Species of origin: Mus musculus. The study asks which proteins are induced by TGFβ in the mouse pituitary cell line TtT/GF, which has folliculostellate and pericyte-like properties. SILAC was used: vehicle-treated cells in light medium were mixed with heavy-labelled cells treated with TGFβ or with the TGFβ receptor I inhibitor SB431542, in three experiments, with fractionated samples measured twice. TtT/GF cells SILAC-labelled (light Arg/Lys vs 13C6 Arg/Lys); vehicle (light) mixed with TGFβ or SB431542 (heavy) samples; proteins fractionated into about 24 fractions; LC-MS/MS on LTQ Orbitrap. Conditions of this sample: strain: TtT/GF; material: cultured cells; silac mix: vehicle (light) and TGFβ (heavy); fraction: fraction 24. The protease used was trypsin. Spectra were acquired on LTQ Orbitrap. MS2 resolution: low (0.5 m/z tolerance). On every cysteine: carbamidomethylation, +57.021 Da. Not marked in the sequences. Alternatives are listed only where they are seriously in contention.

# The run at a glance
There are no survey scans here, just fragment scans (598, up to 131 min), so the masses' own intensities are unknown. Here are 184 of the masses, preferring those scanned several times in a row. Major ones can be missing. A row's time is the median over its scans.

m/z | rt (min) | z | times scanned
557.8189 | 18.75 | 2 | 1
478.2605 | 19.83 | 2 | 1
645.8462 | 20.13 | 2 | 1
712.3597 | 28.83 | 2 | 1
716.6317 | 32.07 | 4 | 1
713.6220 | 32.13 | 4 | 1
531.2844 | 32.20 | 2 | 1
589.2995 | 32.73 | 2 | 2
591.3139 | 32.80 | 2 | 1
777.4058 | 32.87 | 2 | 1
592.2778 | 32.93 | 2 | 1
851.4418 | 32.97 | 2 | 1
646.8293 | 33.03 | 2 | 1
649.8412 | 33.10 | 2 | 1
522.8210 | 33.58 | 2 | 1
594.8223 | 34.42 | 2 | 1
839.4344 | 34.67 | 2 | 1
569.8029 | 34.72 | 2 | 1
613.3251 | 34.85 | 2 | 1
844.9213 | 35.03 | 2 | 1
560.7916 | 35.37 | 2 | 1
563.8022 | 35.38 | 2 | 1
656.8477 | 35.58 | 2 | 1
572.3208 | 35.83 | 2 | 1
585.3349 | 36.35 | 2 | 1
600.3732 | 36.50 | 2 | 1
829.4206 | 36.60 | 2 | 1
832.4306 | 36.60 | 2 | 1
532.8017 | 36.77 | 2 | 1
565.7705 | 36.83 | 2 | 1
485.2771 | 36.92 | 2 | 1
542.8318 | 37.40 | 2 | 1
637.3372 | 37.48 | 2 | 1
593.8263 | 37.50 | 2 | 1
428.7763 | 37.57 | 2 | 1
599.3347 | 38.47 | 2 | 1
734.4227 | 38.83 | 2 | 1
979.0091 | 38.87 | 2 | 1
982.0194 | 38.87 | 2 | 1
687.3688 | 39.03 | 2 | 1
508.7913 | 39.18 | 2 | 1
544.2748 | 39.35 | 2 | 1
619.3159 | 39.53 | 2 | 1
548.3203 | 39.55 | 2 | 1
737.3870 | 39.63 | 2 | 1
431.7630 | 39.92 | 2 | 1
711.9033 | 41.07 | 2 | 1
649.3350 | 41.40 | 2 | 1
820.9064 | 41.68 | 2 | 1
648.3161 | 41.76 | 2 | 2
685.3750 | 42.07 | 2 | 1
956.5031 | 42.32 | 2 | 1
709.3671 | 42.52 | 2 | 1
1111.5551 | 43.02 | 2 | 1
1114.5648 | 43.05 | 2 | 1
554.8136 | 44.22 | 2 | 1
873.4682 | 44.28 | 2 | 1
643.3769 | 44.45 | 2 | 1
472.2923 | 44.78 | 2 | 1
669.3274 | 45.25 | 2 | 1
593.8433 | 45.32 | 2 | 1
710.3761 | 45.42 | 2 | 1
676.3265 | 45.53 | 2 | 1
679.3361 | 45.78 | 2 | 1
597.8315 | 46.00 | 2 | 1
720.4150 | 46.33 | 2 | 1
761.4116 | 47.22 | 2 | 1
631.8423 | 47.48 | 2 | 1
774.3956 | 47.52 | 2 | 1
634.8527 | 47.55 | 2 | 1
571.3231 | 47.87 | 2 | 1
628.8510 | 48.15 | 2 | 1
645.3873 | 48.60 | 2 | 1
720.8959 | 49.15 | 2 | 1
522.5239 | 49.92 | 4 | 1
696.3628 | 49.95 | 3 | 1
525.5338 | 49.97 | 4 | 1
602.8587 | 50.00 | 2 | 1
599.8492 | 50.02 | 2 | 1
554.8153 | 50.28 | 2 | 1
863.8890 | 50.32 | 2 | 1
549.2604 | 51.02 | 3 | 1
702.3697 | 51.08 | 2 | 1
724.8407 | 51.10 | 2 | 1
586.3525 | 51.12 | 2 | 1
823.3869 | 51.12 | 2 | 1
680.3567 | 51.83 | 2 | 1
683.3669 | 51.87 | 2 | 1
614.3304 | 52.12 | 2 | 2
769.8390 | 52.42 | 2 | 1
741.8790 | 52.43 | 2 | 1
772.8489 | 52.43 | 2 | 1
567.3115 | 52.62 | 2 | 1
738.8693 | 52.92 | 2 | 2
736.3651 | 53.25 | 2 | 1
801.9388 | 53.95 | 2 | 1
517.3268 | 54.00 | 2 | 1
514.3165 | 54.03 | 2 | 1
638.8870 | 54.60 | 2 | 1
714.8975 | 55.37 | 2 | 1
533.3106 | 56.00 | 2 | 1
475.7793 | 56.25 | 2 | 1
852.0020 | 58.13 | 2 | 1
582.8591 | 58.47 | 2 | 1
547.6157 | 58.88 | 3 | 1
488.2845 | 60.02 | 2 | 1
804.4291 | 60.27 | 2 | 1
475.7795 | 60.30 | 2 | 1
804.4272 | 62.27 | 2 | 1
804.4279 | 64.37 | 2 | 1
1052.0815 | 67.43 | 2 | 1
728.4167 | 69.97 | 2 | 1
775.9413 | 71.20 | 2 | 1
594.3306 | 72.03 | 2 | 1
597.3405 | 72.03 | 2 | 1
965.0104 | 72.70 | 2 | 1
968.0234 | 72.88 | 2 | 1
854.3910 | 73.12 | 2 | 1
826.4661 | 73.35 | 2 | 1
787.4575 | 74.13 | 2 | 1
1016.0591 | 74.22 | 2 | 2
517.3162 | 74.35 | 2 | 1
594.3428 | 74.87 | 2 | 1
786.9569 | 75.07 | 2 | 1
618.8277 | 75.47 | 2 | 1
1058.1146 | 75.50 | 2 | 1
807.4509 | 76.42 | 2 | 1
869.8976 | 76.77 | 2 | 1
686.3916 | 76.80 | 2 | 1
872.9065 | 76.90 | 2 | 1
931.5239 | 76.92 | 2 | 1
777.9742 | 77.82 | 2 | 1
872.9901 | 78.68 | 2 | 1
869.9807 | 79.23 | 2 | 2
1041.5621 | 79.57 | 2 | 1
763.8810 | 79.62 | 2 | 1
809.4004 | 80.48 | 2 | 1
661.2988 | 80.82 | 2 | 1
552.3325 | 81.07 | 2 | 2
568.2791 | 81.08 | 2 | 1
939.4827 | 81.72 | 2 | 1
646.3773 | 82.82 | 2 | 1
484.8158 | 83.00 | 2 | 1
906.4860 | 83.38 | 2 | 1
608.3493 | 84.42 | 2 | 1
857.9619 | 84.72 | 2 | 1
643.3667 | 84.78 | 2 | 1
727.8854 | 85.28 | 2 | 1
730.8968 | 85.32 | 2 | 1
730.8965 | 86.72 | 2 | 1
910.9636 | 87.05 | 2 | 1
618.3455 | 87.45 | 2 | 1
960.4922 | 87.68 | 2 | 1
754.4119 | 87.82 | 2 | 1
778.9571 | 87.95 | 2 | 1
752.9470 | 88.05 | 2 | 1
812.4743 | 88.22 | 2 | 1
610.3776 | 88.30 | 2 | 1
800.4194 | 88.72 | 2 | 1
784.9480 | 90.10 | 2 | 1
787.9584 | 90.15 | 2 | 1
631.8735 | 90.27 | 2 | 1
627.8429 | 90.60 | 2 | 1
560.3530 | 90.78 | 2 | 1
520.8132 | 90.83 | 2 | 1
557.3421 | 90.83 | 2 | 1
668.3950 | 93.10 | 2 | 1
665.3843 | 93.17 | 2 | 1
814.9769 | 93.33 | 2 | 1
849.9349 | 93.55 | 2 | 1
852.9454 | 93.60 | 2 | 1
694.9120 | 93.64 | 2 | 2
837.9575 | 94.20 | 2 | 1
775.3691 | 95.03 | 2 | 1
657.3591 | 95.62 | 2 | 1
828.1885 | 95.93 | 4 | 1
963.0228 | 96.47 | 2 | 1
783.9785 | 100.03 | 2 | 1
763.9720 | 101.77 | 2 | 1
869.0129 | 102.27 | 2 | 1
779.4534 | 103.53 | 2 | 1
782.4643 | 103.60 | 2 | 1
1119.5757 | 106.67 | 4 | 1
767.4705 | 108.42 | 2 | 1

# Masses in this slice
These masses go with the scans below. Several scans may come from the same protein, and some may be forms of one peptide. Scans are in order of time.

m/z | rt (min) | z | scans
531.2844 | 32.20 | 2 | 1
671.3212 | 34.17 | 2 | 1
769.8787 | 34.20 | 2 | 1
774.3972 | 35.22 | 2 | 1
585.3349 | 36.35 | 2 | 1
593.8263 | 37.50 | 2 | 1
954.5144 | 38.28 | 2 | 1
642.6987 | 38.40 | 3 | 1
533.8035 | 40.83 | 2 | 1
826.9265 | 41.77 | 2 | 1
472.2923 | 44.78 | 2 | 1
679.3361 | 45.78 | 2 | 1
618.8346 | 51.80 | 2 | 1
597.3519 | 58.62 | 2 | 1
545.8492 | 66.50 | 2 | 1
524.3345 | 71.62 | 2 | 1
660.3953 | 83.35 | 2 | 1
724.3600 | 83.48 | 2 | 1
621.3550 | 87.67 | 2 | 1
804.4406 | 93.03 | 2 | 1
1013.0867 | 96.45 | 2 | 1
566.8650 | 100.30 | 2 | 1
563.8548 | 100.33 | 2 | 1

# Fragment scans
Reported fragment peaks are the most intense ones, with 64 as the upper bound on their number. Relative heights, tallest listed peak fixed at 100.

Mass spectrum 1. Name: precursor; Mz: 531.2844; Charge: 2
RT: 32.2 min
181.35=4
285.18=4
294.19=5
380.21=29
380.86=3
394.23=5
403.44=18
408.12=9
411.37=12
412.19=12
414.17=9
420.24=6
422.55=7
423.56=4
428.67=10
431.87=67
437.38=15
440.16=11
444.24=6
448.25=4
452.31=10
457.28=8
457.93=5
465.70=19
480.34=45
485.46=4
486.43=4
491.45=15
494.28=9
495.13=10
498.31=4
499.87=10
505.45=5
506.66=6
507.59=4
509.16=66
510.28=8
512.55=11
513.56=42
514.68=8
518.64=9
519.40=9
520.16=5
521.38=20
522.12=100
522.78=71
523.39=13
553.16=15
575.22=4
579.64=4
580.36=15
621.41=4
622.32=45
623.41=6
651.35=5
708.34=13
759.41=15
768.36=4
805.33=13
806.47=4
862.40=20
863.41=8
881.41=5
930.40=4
ID: MGNHLTNLR[+6.0201] (firm, 99%)
Source protein: Ferritin light chain 1 (Ftl1, P29391)
Labelled peaks: 294.19 -> y(2), 408.12 -> y(3), 509.16 -> y(4), 622.32 -> y(5), 759.41 -> y(6), 380.21 -> y(6)^2, 437.38 -> y(7)^2, 930.40 -> y(8), 465.70 -> y(8)^2, 440.16 -> b(4), 553.16 -> b(5), 768.36 -> b(7), 881.41 -> b(8), 285.18 -> b(3)-H2O, 522.12 -> p-H2O^2, 510.28 -> y(4)+i, 623.41 -> y(5)+i

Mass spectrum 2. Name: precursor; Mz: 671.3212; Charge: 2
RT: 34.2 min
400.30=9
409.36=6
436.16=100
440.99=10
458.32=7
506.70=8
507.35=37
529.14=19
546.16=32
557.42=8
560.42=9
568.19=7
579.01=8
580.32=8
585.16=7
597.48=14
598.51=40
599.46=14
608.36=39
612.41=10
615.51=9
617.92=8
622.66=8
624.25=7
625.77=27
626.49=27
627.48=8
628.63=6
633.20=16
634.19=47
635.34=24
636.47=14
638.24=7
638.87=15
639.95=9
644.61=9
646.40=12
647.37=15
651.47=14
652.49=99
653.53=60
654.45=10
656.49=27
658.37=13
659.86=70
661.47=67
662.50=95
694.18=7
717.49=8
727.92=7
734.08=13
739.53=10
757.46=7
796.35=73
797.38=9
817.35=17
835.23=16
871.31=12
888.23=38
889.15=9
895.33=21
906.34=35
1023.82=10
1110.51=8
ID: CASQVGMTAPGTR[+6.0201] (firm, 99%)
Source protein: Calponin-2 (Cnn2, Q08093)
Labelled peaks: 436.16 -> y(4), 507.35 -> y(5), 608.36 -> y(6), 796.35 -> y(8), 895.33 -> y(9), 1110.51 -> y(11), 546.16 -> b(5), 835.23 -> b(8), 906.34 -> b(9), 529.14 -> b(5)-NH3, 585.16 -> b(6)-H2O, 817.35 -> b(8)-H2O, 662.50 -> p-H2O^2, 797.38 -> y(8)+i

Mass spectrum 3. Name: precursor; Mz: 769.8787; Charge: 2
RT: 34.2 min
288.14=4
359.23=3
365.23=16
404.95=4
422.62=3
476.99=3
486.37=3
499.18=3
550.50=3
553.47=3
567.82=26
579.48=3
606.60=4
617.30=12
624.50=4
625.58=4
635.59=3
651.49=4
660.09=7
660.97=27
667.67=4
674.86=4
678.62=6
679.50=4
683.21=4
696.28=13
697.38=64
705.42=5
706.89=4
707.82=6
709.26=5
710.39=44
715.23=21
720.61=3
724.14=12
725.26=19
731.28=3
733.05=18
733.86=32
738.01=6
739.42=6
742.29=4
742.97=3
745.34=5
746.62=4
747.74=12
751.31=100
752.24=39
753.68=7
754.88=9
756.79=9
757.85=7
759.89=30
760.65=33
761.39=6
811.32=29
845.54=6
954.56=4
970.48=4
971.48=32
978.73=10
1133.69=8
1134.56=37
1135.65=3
ID: SMSVYCTPNK[+6.0201]PSR[+6.0201] (firm, 99%)
Source protein: Sarcoplasmic/endoplasmic reticulum calcium ATPase 2 (Atp2a2, O55143)
Labelled peaks: 365.23 -> y(3), 499.18 -> y(4), 710.39 -> y(6), 971.48 -> y(8), 486.37 -> y(8)^2, 1134.56 -> y(9), 567.82 -> y(9)^2, 617.30 -> y(10)^2, 660.97 -> y(11)^2, 288.14 -> b(3)-H2O, 811.32 -> b(7)-H2O or y(7), 760.65 -> p-H2O^2, 1135.65 -> y(9)+i

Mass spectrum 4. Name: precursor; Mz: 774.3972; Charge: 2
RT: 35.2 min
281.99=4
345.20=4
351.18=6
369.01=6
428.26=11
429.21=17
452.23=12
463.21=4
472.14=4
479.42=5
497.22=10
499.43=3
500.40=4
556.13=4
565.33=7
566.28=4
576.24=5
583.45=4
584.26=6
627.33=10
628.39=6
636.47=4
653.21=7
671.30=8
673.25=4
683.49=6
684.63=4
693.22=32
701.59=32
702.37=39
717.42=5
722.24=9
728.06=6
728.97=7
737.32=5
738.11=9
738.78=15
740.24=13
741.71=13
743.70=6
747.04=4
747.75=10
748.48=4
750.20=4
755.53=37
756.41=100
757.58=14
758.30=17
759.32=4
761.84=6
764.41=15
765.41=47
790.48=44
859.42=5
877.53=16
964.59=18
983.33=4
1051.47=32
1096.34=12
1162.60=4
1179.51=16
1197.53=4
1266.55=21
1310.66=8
ID: GSHSQSSSPGALTLGR[+6.0201] (firm, 99%)
Source protein: Synapsin-1 (Syn1, O88935)
Labelled peaks: 452.23 -> y(4), 565.33 -> y(5), 636.47 -> y(6), 693.22 -> y(7), 790.48 -> y(8), 877.53 -> y(9), 964.59 -> y(10), 1051.47 -> y(11), 1266.55 -> y(13), 702.37 -> y(14)^2, 281.99 -> b(3), 369.01 -> b(4), 497.22 -> b(5), 584.26 -> b(6), 671.30 -> b(7), 758.30 -> b(8), 428.26 -> b(9)^2, 983.33 -> b(11), 1096.34 -> b(12), 1197.53 -> b(13), 1310.66 -> b(14), 859.42 -> y(9)-H2O, 1162.60 -> y(12)-NH3, 653.21 -> b(7)-H2O, 740.24 -> b(8)-H2O, 556.13 -> a(6), 1179.51 -> y(12) or b(13)-H2O, 765.41 -> p-H2O^2, 759.32 -> b(8)+i

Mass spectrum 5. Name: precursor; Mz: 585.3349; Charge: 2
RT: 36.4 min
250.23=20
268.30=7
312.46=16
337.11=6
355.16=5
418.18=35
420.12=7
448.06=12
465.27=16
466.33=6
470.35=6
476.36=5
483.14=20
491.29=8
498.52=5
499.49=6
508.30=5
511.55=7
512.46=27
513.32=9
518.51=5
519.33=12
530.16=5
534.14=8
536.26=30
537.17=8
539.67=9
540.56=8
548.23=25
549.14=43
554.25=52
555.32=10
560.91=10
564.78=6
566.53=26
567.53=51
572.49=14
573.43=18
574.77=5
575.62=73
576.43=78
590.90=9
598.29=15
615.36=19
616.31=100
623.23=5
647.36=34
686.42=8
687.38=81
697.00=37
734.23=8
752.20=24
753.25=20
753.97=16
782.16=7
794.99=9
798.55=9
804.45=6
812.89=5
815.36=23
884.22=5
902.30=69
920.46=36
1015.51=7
ID: GPLSQAPTPAPK[+6.0201] (firm, 99%)
Source protein: Zyxin (Zyx, Q62523)
Labelled peaks: 418.18 -> y(4), 519.33 -> y(5), 616.31 -> y(6), 687.38 -> y(7), 815.36 -> y(8), 902.30 -> y(9), 1015.51 -> y(10), 508.30 -> y(10)^2, 355.16 -> b(4), 483.14 -> b(5), 554.25 -> b(6), 752.20 -> b(8), 920.46 -> b(10), 598.29 -> y(6)-H2O, 337.11 -> b(4)-H2O, 465.27 -> b(5)-H2O, 536.26 -> b(6)-H2O, 734.23 -> b(8)-H2O, 623.23 -> a(7), 250.23 -> y(2) or b(3)-H2O, 576.43 -> p-H2O^2, 466.33 -> b(5)-H2O+i, 555.32 -> b(6)+i

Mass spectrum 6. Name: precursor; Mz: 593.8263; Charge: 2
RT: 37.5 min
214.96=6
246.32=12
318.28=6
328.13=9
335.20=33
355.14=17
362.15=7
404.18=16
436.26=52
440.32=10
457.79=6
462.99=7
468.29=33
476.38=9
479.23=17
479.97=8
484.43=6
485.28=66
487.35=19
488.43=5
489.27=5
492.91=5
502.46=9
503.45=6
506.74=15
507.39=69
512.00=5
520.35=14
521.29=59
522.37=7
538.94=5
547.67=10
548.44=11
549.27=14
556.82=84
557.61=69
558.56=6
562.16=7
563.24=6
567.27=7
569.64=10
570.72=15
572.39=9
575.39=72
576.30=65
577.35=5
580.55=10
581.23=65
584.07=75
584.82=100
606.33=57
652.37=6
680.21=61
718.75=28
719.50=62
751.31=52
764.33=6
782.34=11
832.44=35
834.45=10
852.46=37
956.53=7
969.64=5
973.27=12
ID: GCHLLVATPGR[+6.0201] (firm, 99%)
Source protein: Putative ATP-dependent RNA helicase Pl10 (D1Pas1, P16381) (or a close relative)
Labelled peaks: 335.20 -> y(3), 436.26 -> y(4), 507.39 -> y(5), 606.33 -> y(6), 719.50 -> y(7), 832.44 -> y(8), 969.64 -> y(9), 485.28 -> y(9)^2, 355.14 -> b(3), 468.29 -> b(4), 581.23 -> b(5), 680.21 -> b(6), 751.31 -> b(7), 852.46 -> b(8), 318.28 -> y(3)-NH3, 834.45 -> b(8)-H2O, 440.32 -> a(4), 652.37 -> a(6), 584.82 -> p-H2O^2

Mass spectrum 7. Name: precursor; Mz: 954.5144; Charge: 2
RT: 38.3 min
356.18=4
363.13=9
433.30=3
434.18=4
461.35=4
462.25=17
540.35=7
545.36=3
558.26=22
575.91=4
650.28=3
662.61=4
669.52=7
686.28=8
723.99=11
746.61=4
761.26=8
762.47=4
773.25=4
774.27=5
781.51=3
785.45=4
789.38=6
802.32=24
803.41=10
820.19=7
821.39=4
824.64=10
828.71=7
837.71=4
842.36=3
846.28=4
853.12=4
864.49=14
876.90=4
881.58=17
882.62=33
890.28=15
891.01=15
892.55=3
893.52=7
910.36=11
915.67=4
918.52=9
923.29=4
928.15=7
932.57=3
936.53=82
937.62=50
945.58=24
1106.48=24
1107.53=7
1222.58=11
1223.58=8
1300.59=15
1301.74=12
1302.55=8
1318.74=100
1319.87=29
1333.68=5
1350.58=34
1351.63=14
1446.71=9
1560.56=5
ID: YAQVKPDGTYVKPLSNK (firm, 99%)
Source protein: Peroxisomal acyl-coenzyme A oxidase 1 (Acox1, Q9R0H0)
Labelled peaks: 461.35 -> y(4), 558.26 -> y(5), 686.28 -> y(6), 785.45 -> y(7), 1318.74 -> y(12), 1446.71 -> y(13), 723.99 -> y(13)^2, 363.13 -> b(3), 462.25 -> b(4), 802.32 -> b(7), 1222.58 -> b(11), 1350.58 -> b(12), 824.64 -> b(15)^2, 881.58 -> b(16)^2, 540.35 -> y(5)-H2O, 1300.59 -> y(12)-H2O, 842.36 -> b(8)-NH3, 1333.68 -> b(12)-NH3, 434.18 -> a(4), 774.27 -> a(7), 1106.48 -> y(10) or b(10)-NH3, 945.58 -> p-H2O^2, 803.41 -> b(7)+i, 1223.58 -> b(11)+i, 1301.74 -> y(12)-H2O+i, 1319.87 -> y(12)+i, 1351.63 -> b(12)+i

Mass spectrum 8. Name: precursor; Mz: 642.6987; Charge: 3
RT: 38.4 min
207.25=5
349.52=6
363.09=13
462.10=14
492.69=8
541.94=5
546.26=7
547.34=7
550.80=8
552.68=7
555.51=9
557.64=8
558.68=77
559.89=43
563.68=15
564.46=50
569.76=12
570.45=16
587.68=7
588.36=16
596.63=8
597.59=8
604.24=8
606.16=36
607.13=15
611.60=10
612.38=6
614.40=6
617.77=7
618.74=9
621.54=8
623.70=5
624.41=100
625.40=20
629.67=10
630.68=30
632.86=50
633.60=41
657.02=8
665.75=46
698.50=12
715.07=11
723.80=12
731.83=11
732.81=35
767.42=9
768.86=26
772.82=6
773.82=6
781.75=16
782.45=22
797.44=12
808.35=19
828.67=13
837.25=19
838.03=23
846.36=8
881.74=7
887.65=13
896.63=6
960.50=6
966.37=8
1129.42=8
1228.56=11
Compared with scan 7, the neutral mass is about 18.06 Da heavier. Shared peaks include scan 7's b(3) and b(4). Moved by the same mass, divided by the ion's charge: scan 7's y(13)^2 to 732.81.
ID: YAQVK[+6.0201]PDGTYVK[+6.0201]PLSNK[+6.0201] (firm, 99%)
Source protein: Peroxisomal acyl-coenzyme A oxidase 1 (Acox1, Q9R0H0)
Labelled peaks: 564.46 -> y(5), 698.50 -> y(6), 797.44 -> y(7), 960.50 -> y(8), 617.77 -> y(11)^2, 665.75 -> y(12)^2, 732.81 -> y(13)^2, 782.45 -> y(14)^2, 846.36 -> y(15)^2, 588.36 -> y(16)^3, 363.09 -> b(3), 462.10 -> b(4), 808.35 -> b(7), 966.37 -> b(9), 1129.42 -> b(10), 1228.56 -> b(11), 887.65 -> b(16)^2, 546.26 -> y(5)-H2O, 547.34 -> y(5)-NH3, 550.80 -> y(10)-H2O^2, 657.02 -> y(12)-H2O^2, 207.25 -> a(2), 606.16 -> b(11)-H2O^2 or b(11)-NH3^2

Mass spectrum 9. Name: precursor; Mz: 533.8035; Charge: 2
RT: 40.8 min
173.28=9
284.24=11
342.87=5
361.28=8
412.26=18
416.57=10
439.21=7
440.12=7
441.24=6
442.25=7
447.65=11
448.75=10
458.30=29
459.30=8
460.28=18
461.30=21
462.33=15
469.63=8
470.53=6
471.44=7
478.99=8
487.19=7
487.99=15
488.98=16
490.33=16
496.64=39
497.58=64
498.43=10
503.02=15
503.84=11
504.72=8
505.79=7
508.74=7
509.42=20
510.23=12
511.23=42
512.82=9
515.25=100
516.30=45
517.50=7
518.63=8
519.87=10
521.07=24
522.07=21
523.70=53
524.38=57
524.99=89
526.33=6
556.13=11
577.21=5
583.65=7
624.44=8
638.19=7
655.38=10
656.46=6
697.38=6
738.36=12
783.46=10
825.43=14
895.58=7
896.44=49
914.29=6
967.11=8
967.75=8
ID: VAASNIVQMK[+6.0201] (firm, 99%)
Source protein: Proteasome subunit beta type-2 (Psmb2, Q9R1P3)
Labelled peaks: 284.24 -> y(2), 412.26 -> y(3), 511.23 -> y(4), 624.44 -> y(5), 738.36 -> y(6), 825.43 -> y(7), 896.44 -> y(8), 556.13 -> b(6), 655.38 -> b(7), 783.46 -> b(8), 914.29 -> b(9), 524.99 -> p-H2O^2

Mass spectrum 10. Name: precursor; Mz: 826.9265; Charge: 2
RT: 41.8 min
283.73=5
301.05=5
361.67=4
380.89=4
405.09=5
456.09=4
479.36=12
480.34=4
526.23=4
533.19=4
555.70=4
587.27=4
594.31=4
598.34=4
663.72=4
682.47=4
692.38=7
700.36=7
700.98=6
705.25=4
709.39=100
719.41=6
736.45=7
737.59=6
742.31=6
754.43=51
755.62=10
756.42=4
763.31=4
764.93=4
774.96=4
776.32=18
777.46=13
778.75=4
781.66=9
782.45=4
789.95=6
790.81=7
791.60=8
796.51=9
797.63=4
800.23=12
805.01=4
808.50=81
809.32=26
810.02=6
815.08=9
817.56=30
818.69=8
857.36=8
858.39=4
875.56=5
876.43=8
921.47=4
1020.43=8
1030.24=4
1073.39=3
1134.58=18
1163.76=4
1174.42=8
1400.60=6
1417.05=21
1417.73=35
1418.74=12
ID: TK[+6.0201]PWNYTYNPQTK[+6.0201] (firm, 99%)
Source protein: Glycogenin-1 (Gyg1, Q9R062)
Labelled peaks: 479.36 -> y(4), 857.36 -> y(7), 1020.43 -> y(8), 1134.58 -> y(9), 1417.73 -> y(11), 709.39 -> y(11)^2, 776.32 -> y(12)^2, 796.51 -> b(6), 1174.42 -> b(9), 1400.60 -> y(11)-NH3, 817.56 -> p-H2O^2, 480.34 -> y(4)+i, 797.63 -> b(6)+i, 858.39 -> y(7)+i, 1418.74 -> y(11)+i

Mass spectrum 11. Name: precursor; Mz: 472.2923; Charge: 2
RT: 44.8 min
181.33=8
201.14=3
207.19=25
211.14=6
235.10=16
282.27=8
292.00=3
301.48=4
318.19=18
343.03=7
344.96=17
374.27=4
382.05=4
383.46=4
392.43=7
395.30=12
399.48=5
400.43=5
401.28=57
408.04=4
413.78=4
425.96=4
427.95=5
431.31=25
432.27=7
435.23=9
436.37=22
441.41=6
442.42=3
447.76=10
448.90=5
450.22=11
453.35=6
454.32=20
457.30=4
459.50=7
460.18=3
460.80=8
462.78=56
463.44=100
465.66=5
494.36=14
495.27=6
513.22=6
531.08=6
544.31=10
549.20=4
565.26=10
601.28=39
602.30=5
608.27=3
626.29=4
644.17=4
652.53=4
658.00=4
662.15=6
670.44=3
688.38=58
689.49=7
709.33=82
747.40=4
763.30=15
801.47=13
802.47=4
ID: AALSGLLHR[+6.0201] (firm, 99%)
Source protein: Trifunctional enzyme subunit beta, mitochondrial (Hadhb, Q99JY0)
Labelled peaks: 318.19 -> y(2), 431.31 -> y(3), 544.31 -> y(4), 601.28 -> y(5), 688.38 -> y(6), 344.96 -> y(6)^2, 801.47 -> y(7), 401.28 -> y(7)^2, 513.22 -> b(6), 626.29 -> b(7), 763.30 -> b(8), 670.44 -> y(6)-H2O, 608.27 -> b(7)-H2O, 463.44 -> p-H2O^2, 432.27 -> y(3)+i, 602.30 -> y(5)+i, 689.49 -> y(6)+i, 802.47 -> y(7)+i

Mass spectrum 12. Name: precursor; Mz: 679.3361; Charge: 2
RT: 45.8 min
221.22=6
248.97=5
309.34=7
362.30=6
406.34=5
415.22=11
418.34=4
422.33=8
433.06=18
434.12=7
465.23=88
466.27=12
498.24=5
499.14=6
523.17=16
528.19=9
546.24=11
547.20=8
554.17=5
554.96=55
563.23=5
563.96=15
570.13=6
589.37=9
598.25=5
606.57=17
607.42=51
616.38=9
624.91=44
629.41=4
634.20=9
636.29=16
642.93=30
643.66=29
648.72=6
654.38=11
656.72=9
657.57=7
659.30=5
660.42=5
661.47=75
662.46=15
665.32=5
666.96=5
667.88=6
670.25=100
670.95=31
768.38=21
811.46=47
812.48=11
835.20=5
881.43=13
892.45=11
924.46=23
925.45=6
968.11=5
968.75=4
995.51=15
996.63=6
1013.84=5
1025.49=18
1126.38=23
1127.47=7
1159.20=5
ID: ACTGSLNMTLQR[+6.0201] (firm, 99%)
Source protein: PDZ and LIM domain protein 5 (Pdlim5, Q8CI51)
Labelled peaks: 422.33 -> y(3), 523.17 -> y(4), 654.38 -> y(5), 768.38 -> y(6), 881.43 -> y(7), 1025.49 -> y(9), 563.96 -> y(10)^2, 835.20 -> b(8), 636.29 -> y(5)-H2O, 554.96 -> y(10)-H2O^2, 670.25 -> p-H2O^2

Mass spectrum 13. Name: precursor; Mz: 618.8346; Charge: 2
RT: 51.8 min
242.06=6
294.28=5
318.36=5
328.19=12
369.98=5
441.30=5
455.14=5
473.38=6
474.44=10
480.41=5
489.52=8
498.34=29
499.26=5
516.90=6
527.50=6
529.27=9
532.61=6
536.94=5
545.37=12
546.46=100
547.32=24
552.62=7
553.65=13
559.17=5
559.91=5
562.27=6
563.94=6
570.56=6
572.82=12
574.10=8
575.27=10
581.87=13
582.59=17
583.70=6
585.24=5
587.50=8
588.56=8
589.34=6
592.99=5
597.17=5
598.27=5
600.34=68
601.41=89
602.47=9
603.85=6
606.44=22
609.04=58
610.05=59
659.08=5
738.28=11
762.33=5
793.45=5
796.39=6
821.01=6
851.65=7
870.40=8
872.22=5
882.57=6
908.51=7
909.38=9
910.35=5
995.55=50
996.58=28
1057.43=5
ID: LQSGICHLFR[+6.0201] (firm, 99%)
Source protein: Aspartate--tRNA ligase, cytoplasmic (Dars1, Q922B2)
Labelled peaks: 328.19 -> y(2), 441.30 -> y(3), 738.28 -> y(5), 908.51 -> y(7), 995.55 -> y(8), 498.34 -> y(8)^2, 562.27 -> y(9)^2, 242.06 -> b(2), 796.39 -> b(7), 909.38 -> b(8), 610.05 -> p-H2O^2, 910.35 -> b(8)+i, 996.58 -> y(8)+i

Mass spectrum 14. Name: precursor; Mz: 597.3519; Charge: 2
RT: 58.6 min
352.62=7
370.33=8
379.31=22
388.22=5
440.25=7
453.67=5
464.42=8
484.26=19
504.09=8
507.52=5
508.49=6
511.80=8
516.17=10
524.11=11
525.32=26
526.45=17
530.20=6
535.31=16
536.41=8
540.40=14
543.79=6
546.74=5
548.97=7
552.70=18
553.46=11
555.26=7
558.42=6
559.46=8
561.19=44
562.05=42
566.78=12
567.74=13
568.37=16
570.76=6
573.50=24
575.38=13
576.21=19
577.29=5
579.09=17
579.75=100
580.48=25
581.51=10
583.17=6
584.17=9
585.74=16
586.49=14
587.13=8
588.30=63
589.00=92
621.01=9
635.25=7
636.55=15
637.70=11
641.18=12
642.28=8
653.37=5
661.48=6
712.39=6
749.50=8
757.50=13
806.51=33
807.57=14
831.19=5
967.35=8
ID: GSSGVGLTAAVLR[+6.0201] (firm, 99%)
Source protein: DNA replication licensing factor MCM7 (Mcm7, Q61881)
Labelled peaks: 464.42 -> y(4), 535.31 -> y(5), 636.55 -> y(6), 749.50 -> y(7), 806.51 -> y(8), 525.32 -> y(11)^2, 388.22 -> b(5), 558.42 -> b(7), 540.40 -> b(7)-H2O, 641.18 -> b(8)-H2O, 712.39 -> b(9)-H2O, 588.30 -> p-H2O^2, 536.41 -> y(5)+i, 807.57 -> y(8)+i

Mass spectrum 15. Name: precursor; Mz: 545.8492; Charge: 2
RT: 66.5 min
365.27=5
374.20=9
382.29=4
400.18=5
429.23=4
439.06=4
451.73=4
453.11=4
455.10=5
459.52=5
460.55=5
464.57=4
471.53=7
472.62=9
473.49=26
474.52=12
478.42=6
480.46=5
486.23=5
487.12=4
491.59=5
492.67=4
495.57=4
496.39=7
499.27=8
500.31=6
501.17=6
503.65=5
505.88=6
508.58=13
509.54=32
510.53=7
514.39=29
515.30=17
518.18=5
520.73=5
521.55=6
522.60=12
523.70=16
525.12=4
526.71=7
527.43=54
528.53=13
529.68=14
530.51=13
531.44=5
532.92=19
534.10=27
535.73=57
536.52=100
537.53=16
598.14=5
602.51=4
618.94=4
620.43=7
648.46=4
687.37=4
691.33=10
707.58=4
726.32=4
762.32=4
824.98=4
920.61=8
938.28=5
ID: AVASAAAALVLK[+6.0201] (firm, 99%)
Source protein: Talin-1 (Tln1, P26039)
Labelled peaks: 365.27 -> y(3), 478.42 -> y(4), 620.43 -> y(6), 691.33 -> y(7), 920.61 -> y(10), 400.18 -> b(5), 726.32 -> b(9), 382.29 -> b(5)-H2O, 536.52 -> p-H2O^2

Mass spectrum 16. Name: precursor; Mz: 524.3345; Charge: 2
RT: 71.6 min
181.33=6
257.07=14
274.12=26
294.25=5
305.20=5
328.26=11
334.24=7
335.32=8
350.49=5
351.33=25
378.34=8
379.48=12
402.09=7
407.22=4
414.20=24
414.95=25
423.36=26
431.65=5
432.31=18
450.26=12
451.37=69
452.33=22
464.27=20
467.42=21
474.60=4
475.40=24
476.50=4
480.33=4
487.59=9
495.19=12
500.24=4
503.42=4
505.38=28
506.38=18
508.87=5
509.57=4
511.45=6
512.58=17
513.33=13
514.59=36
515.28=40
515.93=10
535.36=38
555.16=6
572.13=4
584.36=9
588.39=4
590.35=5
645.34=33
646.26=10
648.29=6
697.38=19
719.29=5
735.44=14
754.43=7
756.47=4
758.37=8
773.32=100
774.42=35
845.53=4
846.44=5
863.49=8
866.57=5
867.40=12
ID: ALQSLALGLR[+6.0201] (firm, 99%)
Source protein: Ras GTPase-activating-like protein IQGAP1 (Iqgap1, Q9JKF1)
Labelled peaks: 294.25 -> y(2), 351.33 -> y(3), 464.27 -> y(4), 535.36 -> y(5), 735.44 -> y(7), 863.49 -> y(8), 432.31 -> y(8)^2, 513.33 -> b(5), 584.36 -> b(6), 697.38 -> b(7), 754.43 -> b(8), 867.40 -> b(9), 334.24 -> y(3)-NH3, 845.53 -> y(8)-H2O, 846.44 -> y(8)-NH3, 495.19 -> b(5)-H2O, 515.28 -> p-H2O^2

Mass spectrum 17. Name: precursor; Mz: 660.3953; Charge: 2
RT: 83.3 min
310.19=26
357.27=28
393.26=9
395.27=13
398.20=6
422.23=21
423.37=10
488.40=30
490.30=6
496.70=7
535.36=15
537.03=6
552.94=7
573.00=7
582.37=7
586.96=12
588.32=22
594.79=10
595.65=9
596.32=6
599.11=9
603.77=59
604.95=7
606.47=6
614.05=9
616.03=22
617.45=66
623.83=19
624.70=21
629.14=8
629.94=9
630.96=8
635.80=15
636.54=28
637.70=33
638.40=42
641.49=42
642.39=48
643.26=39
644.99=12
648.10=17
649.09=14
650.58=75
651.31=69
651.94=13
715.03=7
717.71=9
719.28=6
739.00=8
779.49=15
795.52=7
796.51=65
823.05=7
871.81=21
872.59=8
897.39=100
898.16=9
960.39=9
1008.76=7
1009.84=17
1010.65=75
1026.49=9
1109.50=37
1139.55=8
ID: LPVLTCTLQLR[+6.0201] (firm, 99%)
Source protein: Pyridoxal-dependent decarboxylase domain-containing protein 1 (Pdxdc1, Q99K01)
Labelled peaks: 422.23 -> y(3), 535.36 -> y(4), 636.54 -> y(5), 796.51 -> y(6), 897.39 -> y(7), 1010.65 -> y(8), 1109.50 -> y(9), 603.77 -> y(10)^2, 310.19 -> b(3), 1026.49 -> b(9), 1139.55 -> b(10), 779.49 -> y(6)-NH3, 395.27 -> a(4), 651.31 -> p-H2O^2

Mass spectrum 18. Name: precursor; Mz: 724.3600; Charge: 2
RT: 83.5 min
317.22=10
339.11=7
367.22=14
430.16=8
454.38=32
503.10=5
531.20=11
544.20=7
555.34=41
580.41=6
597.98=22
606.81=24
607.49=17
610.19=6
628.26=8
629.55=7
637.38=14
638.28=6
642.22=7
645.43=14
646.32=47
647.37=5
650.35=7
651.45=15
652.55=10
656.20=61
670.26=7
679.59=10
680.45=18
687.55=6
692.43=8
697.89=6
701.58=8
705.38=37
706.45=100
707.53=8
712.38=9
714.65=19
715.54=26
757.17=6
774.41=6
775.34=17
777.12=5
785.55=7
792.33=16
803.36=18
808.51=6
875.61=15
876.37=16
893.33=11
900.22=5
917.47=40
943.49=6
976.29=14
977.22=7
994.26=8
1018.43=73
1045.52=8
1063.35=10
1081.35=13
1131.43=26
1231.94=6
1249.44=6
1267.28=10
ID: GVCITNFTTSWR[+6.0201] (firm, 99%)
Source protein: EH domain-binding protein 1-like protein 1 (Ehbp1l1, Q99MS7)
Labelled peaks: 367.22 -> y(2), 454.38 -> y(3), 555.34 -> y(4), 656.20 -> y(5), 803.36 -> y(6), 917.47 -> y(7), 1018.43 -> y(8), 1131.43 -> y(9), 646.32 -> y(10)^2, 317.22 -> b(3), 430.16 -> b(4), 531.20 -> b(5), 645.43 -> b(6), 792.33 -> b(7), 893.33 -> b(8), 994.26 -> b(9), 1081.35 -> b(10), 785.55 -> y(6)-H2O, 628.26 -> b(6)-NH3, 774.41 -> b(7)-H2O, 775.34 -> b(7)-NH3, 876.37 -> b(8)-NH3, 1063.35 -> b(10)-H2O, 1249.44 -> b(11)-H2O, 503.10 -> a(5), 715.54 -> p-H2O^2

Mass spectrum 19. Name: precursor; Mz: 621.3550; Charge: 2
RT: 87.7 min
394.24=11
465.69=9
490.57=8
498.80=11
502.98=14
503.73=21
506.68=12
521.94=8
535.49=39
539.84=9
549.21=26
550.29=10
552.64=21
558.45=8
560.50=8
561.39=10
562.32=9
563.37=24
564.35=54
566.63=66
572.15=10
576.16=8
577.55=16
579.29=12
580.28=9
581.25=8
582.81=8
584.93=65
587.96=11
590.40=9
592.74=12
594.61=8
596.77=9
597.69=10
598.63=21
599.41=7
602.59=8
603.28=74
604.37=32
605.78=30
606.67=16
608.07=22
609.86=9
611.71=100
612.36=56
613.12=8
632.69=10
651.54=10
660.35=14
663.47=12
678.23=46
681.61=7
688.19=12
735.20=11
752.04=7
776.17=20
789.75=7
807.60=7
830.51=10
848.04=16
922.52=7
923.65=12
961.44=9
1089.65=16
ID: GCTFLVGLIQK[+6.0201] (firm, 99%)
Source protein: Calpain-2 catalytic subunit (Capn2, O08529)
Labelled peaks: 394.24 -> y(3), 564.35 -> y(5), 663.47 -> y(6), 923.65 -> y(8), 579.29 -> b(5), 678.23 -> b(6), 735.20 -> b(7), 961.44 -> b(9), 1089.65 -> b(10), 660.35 -> b(6)-H2O, 612.36 -> p-H2O^2

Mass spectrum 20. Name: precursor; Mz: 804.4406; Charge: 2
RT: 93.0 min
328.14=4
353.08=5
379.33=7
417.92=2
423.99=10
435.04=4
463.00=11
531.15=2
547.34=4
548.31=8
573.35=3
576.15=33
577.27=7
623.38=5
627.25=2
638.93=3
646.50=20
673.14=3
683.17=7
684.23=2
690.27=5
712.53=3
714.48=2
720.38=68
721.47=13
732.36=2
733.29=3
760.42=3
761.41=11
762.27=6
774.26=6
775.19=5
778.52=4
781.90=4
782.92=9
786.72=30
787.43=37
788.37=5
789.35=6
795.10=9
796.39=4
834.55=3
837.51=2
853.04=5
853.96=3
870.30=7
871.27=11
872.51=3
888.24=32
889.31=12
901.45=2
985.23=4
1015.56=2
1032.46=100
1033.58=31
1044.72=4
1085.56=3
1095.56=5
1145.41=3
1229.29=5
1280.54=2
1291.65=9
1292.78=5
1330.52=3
ID: AIFMIPTNPPPTFR[+6.0201] (firm, 99%)
Source protein: Serine/threonine-protein kinase 3 (Stk3, Q9JI10) (or a close relative)
Labelled peaks: 328.14 -> y(2), 623.38 -> y(5), 720.38 -> y(6), 1032.46 -> y(9), 1145.41 -> y(10), 573.35 -> y(10)^2, 463.00 -> b(4), 576.15 -> b(5), 673.14 -> b(6), 774.26 -> b(7), 888.24 -> b(8), 985.23 -> b(9), 1280.54 -> b(12), 870.30 -> b(8)-H2O, 871.27 -> b(8)-NH3, 435.04 -> a(4), 548.31 -> a(5), 795.10 -> p-H2O^2, 577.27 -> b(5)+i, 721.47 -> y(6)+i, 889.31 -> b(8)+i, 1033.58 -> y(9)+i

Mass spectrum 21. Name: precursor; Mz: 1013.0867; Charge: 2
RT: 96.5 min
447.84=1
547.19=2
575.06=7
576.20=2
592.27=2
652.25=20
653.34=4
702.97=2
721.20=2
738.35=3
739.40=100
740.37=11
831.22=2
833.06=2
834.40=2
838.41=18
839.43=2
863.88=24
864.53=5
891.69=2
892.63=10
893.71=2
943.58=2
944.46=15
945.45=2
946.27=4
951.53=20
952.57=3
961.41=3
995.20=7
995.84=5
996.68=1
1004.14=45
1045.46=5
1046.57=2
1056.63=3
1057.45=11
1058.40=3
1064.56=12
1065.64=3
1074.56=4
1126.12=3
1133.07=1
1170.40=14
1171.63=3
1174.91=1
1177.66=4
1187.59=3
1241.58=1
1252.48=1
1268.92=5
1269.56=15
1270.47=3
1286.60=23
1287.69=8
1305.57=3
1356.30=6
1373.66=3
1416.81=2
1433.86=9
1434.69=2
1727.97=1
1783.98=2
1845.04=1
ID: QLGPPVQQIILVSPMGVSR[+6.0201] (firm, 99%)
Source protein: General vesicular transport factor p115 (Uso1, Q9Z1Z0)
Labelled peaks: 652.25 -> y(6), 739.40 -> y(7), 838.41 -> y(8), 951.53 -> y(9), 1064.56 -> y(10), 1177.66 -> y(11), 1305.57 -> y(12), 1433.86 -> y(13), 863.88 -> y(16)^2, 1783.98 -> y(17), 892.63 -> y(17)^2, 592.27 -> b(6), 961.41 -> b(9), 1074.56 -> b(10), 1187.59 -> b(11), 1286.60 -> b(12), 1373.66 -> b(13), 1845.04 -> b(18), 944.46 -> b(9)-NH3, 1056.63 -> b(10)-H2O, 1057.45 -> b(10)-NH3, 1004.14 -> p-H2O^2, 740.37 -> y(7)+i, 839.43 -> y(8)+i, 945.45 -> b(9)-NH3+i, 952.57 -> y(9)+i, 1058.40 -> b(10)-NH3+i, 1065.64 -> y(10)+i, 1434.69 -> y(13)+i

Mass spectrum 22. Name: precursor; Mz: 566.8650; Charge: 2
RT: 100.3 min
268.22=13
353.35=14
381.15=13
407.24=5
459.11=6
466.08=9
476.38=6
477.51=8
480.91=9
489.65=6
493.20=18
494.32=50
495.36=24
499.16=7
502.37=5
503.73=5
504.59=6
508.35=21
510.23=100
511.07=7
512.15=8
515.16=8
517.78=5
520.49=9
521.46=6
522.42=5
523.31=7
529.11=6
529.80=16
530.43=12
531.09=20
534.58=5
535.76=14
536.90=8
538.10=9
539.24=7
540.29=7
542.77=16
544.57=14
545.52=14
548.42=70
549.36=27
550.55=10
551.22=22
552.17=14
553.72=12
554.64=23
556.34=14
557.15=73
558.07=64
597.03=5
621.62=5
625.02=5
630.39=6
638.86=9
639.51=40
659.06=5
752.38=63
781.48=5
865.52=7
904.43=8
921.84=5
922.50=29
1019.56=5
ID: LPGLLMTIIR[+6.0201] (firm, 99%)
Source protein: Coatomer subunit beta (Copb1, Q9JIF7)
Labelled peaks: 407.24 -> y(3), 508.35 -> y(4), 639.51 -> y(5), 752.38 -> y(6), 865.52 -> y(7), 922.50 -> y(8), 1019.56 -> y(9), 510.23 -> y(9)^2, 268.22 -> b(3), 381.15 -> b(4), 494.32 -> b(5), 904.43 -> y(8)-H2O, 476.38 -> b(5)-H2O, 353.35 -> a(4)

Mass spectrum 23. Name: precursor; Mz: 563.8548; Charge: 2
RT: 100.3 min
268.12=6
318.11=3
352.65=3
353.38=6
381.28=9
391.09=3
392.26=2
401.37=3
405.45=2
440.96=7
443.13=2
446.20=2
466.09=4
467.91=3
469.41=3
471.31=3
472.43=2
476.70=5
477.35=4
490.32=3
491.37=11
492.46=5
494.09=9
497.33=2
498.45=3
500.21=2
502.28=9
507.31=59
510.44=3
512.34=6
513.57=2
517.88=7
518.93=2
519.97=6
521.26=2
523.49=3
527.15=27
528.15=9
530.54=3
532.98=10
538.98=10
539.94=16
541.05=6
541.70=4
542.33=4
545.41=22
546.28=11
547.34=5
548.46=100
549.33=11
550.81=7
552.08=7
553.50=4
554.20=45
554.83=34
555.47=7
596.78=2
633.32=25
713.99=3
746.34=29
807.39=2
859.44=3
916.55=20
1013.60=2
Against scan 22, the neutral mass is about 6.02 Da lighter. Recurring here: that scan's b(3) and b(4). Moved by the same mass: scan 22's y(3) to 401.37, y(4) to 502.28, y(5) to 633.32, y(6) to 746.34, y(7) to 859.44.
ID: LPGLLMTIIR (firm, 99%)
Source protein: Coatomer subunit beta (Copb1, Q9JIF7)
Labelled peaks: 401.37 -> y(3), 502.28 -> y(4), 633.32 -> y(5), 746.34 -> y(6), 859.44 -> y(7), 916.55 -> y(8), 1013.60 -> y(9), 507.31 -> y(9)^2, 268.12 -> b(3), 381.28 -> b(4), 554.83 -> p-H2O^2

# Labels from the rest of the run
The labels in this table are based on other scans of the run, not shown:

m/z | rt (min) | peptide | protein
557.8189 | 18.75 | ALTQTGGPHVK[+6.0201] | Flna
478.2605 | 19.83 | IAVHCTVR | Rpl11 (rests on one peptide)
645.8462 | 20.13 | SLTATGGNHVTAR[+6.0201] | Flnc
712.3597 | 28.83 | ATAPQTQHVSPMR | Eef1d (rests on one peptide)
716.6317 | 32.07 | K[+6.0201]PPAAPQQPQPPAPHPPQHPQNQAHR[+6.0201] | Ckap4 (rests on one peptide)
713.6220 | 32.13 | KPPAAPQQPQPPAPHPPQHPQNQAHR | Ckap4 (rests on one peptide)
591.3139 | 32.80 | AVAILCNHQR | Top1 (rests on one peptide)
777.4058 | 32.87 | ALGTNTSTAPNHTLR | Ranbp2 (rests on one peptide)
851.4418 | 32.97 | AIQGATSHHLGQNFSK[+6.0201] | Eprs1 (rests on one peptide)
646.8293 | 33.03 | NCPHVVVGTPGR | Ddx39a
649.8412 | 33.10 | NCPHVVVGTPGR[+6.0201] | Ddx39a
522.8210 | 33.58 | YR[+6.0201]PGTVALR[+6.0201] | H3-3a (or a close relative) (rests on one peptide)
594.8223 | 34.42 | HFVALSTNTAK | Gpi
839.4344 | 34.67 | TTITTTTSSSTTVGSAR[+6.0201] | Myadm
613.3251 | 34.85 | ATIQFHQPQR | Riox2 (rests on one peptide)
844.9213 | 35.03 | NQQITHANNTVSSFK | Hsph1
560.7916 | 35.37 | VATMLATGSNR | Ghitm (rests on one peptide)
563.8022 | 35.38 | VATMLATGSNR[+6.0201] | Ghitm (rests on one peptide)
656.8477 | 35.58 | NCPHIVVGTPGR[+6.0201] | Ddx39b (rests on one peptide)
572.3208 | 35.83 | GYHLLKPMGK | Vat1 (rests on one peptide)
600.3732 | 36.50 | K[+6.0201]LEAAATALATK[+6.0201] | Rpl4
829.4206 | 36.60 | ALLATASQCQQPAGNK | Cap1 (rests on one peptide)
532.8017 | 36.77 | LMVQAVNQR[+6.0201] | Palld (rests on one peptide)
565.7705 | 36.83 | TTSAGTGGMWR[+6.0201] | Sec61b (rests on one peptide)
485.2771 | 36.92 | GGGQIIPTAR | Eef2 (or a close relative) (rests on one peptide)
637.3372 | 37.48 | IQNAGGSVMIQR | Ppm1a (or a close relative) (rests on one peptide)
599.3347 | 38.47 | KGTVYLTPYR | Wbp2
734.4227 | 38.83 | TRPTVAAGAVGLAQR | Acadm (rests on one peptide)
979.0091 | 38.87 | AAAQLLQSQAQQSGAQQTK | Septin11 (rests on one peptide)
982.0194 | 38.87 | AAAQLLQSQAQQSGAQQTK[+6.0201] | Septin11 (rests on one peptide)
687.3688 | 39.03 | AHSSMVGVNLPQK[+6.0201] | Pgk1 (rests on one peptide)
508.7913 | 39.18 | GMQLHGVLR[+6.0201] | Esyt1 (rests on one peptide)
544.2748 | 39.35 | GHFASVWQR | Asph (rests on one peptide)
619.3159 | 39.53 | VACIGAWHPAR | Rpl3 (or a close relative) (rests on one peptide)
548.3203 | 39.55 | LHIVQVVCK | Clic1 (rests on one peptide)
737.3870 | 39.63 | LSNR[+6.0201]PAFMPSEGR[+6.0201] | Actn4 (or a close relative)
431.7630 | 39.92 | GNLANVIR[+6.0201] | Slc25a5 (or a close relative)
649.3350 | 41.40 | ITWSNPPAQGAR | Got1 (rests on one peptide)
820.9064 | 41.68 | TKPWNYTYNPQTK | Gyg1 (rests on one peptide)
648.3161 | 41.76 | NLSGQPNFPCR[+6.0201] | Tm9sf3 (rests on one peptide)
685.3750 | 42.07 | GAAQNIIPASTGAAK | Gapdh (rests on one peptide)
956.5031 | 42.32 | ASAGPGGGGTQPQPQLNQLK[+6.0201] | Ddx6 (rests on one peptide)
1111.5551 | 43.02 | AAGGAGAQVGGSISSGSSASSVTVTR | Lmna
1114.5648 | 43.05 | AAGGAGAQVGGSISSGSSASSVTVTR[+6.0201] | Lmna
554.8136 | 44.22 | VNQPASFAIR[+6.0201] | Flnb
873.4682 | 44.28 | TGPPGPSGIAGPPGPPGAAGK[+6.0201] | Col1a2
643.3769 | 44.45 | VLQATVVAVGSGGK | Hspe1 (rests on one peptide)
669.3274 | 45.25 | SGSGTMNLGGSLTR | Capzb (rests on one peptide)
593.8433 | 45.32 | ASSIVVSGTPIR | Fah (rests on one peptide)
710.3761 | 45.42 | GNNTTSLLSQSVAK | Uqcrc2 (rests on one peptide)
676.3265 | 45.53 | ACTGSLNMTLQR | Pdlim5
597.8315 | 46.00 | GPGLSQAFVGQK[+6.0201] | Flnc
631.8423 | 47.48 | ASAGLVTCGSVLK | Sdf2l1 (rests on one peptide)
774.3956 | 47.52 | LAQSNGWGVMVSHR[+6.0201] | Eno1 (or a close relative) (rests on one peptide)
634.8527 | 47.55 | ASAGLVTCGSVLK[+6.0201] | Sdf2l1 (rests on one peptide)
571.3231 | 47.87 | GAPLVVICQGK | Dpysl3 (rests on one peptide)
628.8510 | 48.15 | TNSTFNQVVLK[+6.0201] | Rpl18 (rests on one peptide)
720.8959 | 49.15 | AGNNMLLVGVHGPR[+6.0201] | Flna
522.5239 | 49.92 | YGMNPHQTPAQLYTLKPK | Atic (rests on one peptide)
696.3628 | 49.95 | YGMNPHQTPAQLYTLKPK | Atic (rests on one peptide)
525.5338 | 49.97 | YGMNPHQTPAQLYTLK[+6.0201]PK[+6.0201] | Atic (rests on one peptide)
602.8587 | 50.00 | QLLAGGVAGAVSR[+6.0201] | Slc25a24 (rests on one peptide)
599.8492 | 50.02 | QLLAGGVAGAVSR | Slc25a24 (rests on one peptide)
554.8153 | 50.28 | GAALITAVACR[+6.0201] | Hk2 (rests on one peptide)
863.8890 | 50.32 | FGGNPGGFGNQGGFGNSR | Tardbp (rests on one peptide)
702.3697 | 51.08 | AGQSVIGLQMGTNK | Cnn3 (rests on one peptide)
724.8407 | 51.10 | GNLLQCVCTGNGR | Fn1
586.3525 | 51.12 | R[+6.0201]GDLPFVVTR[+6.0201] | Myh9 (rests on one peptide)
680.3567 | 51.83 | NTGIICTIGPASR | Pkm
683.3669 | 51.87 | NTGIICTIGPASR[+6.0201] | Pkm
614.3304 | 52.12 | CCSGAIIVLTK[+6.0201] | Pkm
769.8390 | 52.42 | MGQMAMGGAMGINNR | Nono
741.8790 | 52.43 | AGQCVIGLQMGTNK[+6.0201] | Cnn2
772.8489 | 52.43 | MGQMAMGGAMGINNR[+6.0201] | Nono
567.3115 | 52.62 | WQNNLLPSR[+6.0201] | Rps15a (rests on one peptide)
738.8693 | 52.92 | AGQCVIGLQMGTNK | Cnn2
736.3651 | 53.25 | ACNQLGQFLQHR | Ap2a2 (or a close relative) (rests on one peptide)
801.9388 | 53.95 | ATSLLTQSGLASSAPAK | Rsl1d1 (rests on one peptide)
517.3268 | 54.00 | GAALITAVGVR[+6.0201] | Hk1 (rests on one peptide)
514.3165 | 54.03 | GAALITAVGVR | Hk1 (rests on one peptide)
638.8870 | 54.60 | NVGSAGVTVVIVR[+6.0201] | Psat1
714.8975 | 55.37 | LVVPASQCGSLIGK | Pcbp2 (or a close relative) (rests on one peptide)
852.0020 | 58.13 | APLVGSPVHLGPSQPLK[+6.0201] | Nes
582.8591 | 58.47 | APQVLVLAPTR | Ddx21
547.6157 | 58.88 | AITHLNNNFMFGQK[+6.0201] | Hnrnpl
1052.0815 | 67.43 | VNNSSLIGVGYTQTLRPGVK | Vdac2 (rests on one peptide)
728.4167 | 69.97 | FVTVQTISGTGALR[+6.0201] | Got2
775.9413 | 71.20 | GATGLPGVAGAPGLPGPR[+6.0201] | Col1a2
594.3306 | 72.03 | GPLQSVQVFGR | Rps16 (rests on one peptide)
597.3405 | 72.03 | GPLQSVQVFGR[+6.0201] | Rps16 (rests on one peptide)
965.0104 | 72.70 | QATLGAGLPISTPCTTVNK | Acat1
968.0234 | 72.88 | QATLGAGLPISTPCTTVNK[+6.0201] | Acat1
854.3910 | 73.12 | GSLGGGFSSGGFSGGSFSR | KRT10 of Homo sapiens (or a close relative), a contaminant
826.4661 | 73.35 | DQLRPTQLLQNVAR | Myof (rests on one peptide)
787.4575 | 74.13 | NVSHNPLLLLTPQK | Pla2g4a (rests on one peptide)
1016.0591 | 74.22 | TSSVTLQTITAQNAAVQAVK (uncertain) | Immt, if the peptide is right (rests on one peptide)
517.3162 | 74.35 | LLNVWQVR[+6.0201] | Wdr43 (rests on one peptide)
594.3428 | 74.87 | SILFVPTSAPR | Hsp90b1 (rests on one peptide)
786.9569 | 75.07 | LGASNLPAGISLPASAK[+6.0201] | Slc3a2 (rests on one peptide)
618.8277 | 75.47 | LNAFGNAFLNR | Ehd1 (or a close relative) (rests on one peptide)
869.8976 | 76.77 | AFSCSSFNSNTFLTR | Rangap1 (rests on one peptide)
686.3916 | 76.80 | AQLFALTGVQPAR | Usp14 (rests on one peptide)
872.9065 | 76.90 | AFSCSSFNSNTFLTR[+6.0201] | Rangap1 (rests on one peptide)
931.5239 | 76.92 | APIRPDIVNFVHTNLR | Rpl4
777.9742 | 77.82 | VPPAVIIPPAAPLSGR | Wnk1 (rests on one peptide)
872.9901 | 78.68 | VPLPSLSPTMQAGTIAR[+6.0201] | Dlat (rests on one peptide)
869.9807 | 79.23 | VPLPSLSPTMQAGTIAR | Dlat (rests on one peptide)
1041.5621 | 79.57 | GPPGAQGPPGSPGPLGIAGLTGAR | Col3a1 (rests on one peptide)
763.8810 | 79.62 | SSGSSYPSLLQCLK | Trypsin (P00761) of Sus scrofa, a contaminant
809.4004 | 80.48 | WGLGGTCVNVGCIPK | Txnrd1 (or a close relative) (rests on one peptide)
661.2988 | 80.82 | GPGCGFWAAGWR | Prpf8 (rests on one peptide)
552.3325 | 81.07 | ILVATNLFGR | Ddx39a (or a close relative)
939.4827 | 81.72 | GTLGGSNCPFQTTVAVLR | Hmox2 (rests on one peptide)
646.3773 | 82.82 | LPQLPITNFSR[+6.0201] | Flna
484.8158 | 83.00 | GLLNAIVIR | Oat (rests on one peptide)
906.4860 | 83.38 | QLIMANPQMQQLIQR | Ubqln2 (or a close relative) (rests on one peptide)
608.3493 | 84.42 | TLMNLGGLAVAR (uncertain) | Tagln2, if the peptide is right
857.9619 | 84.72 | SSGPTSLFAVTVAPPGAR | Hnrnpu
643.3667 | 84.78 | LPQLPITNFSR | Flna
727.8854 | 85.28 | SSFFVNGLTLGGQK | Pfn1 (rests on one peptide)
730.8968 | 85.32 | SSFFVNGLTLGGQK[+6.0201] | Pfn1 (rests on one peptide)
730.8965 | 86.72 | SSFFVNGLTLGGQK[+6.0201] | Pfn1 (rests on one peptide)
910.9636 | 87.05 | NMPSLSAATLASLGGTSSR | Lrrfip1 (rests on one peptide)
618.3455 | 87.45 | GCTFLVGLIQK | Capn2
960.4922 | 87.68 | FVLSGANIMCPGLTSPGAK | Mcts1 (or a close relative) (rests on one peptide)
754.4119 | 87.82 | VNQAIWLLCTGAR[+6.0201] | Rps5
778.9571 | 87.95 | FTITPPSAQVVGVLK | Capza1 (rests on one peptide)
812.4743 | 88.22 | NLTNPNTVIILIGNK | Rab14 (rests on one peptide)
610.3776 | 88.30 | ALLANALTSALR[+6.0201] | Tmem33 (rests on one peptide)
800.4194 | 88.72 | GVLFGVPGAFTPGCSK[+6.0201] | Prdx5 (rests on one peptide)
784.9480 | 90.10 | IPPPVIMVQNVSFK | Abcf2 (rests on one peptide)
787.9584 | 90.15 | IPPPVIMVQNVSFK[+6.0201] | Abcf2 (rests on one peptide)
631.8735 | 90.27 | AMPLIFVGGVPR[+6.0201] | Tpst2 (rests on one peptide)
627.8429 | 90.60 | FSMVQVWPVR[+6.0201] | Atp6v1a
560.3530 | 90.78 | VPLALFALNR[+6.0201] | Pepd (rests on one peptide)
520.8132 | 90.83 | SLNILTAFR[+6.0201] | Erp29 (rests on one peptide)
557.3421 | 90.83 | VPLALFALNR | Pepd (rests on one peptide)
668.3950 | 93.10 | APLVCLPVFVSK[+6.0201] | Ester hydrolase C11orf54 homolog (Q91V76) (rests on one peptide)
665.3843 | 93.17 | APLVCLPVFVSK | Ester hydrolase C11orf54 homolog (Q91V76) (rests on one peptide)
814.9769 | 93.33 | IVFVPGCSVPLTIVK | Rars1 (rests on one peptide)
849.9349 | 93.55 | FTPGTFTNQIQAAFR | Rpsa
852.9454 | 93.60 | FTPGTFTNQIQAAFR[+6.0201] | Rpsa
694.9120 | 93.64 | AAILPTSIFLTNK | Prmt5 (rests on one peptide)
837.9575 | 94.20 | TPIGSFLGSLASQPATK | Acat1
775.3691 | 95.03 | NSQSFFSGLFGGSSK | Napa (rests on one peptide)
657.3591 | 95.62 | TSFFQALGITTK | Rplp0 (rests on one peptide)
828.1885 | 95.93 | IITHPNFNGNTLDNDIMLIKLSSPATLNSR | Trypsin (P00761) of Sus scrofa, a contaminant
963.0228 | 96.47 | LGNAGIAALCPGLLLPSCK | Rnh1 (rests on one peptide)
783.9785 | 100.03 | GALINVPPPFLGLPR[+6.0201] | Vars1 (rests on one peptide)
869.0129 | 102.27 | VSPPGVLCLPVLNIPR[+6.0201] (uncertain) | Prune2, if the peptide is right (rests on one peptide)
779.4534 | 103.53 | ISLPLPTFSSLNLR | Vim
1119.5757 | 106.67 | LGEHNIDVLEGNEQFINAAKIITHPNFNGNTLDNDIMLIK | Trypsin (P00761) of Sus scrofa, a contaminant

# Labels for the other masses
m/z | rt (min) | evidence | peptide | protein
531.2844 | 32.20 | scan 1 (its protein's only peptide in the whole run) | MGNHLTNLR[+6.0201] | Ftl1 (rests on one peptide)
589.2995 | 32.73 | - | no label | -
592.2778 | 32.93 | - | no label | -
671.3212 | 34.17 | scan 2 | CASQVGMTAPGTR[+6.0201] | Cnn2
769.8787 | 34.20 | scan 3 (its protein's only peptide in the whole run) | SMSVYCTPNK[+6.0201]PSR[+6.0201] | Atp2a2 (rests on one peptide)
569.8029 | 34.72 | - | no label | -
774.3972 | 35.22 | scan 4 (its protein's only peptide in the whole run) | GSHSQSSSPGALTLGR[+6.0201] | Syn1 (rests on one peptide)
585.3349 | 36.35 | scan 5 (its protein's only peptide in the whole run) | GPLSQAPTPAPK[+6.0201] | Zyx (rests on one peptide)
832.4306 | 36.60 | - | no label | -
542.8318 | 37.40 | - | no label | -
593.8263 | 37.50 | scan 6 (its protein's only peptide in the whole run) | GCHLLVATPGR[+6.0201] | D1Pas1 (or a close relative) (rests on one peptide)
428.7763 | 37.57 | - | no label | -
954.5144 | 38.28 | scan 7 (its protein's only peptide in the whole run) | YAQVKPDGTYVKPLSNK | Acox1 (rests on one peptide)
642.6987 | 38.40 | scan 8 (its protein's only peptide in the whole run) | YAQVK[+6.0201]PDGTYVK[+6.0201]PLSNK[+6.0201] | Acox1 (rests on one peptide)
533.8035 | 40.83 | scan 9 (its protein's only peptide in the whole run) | VAASNIVQMK[+6.0201] | Psmb2 (rests on one peptide)
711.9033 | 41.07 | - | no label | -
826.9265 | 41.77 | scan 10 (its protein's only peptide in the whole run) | TK[+6.0201]PWNYTYNPQTK[+6.0201] | Gyg1 (rests on one peptide)
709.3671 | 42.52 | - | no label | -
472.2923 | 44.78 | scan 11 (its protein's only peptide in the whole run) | AALSGLLHR[+6.0201] | Hadhb (rests on one peptide)
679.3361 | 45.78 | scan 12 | ACTGSLNMTLQR[+6.0201] | Pdlim5
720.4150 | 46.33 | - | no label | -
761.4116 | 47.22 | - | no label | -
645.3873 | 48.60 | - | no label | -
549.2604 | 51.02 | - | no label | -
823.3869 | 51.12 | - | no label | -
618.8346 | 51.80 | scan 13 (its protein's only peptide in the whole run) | LQSGICHLFR[+6.0201] | Dars1 (rests on one peptide)
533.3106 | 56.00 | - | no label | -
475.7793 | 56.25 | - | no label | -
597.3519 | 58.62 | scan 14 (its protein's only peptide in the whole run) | GSSGVGLTAAVLR[+6.0201] | Mcm7 (rests on one peptide)
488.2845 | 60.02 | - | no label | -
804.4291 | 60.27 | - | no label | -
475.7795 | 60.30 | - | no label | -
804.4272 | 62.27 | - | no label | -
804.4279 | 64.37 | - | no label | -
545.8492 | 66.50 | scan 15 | AVASAAAALVLK[+6.0201] | Tln1
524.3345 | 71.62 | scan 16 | ALQSLALGLR[+6.0201] | Iqgap1
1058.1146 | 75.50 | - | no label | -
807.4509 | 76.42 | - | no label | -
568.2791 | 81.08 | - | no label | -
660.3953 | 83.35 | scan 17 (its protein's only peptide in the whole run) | LPVLTCTLQLR[+6.0201] | Pdxdc1 (rests on one peptide)
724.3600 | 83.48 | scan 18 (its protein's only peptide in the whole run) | GVCITNFTTSWR[+6.0201] | Ehbp1l1 (rests on one peptide)
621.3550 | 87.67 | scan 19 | GCTFLVGLIQK[+6.0201] | Capn2
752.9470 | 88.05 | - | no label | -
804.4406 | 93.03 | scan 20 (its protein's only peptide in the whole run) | AIFMIPTNPPPTFR[+6.0201] | Stk3 (or a close relative) (rests on one peptide)
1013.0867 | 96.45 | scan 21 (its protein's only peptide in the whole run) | QLGPPVQQIILVSPMGVSR[+6.0201] | Uso1 (rests on one peptide)
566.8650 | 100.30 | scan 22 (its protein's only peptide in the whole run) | LPGLLMTIIR[+6.0201] | Copb1 (rests on one peptide)
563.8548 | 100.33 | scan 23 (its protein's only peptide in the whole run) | LPGLLMTIIR | Copb1 (rests on one peptide)
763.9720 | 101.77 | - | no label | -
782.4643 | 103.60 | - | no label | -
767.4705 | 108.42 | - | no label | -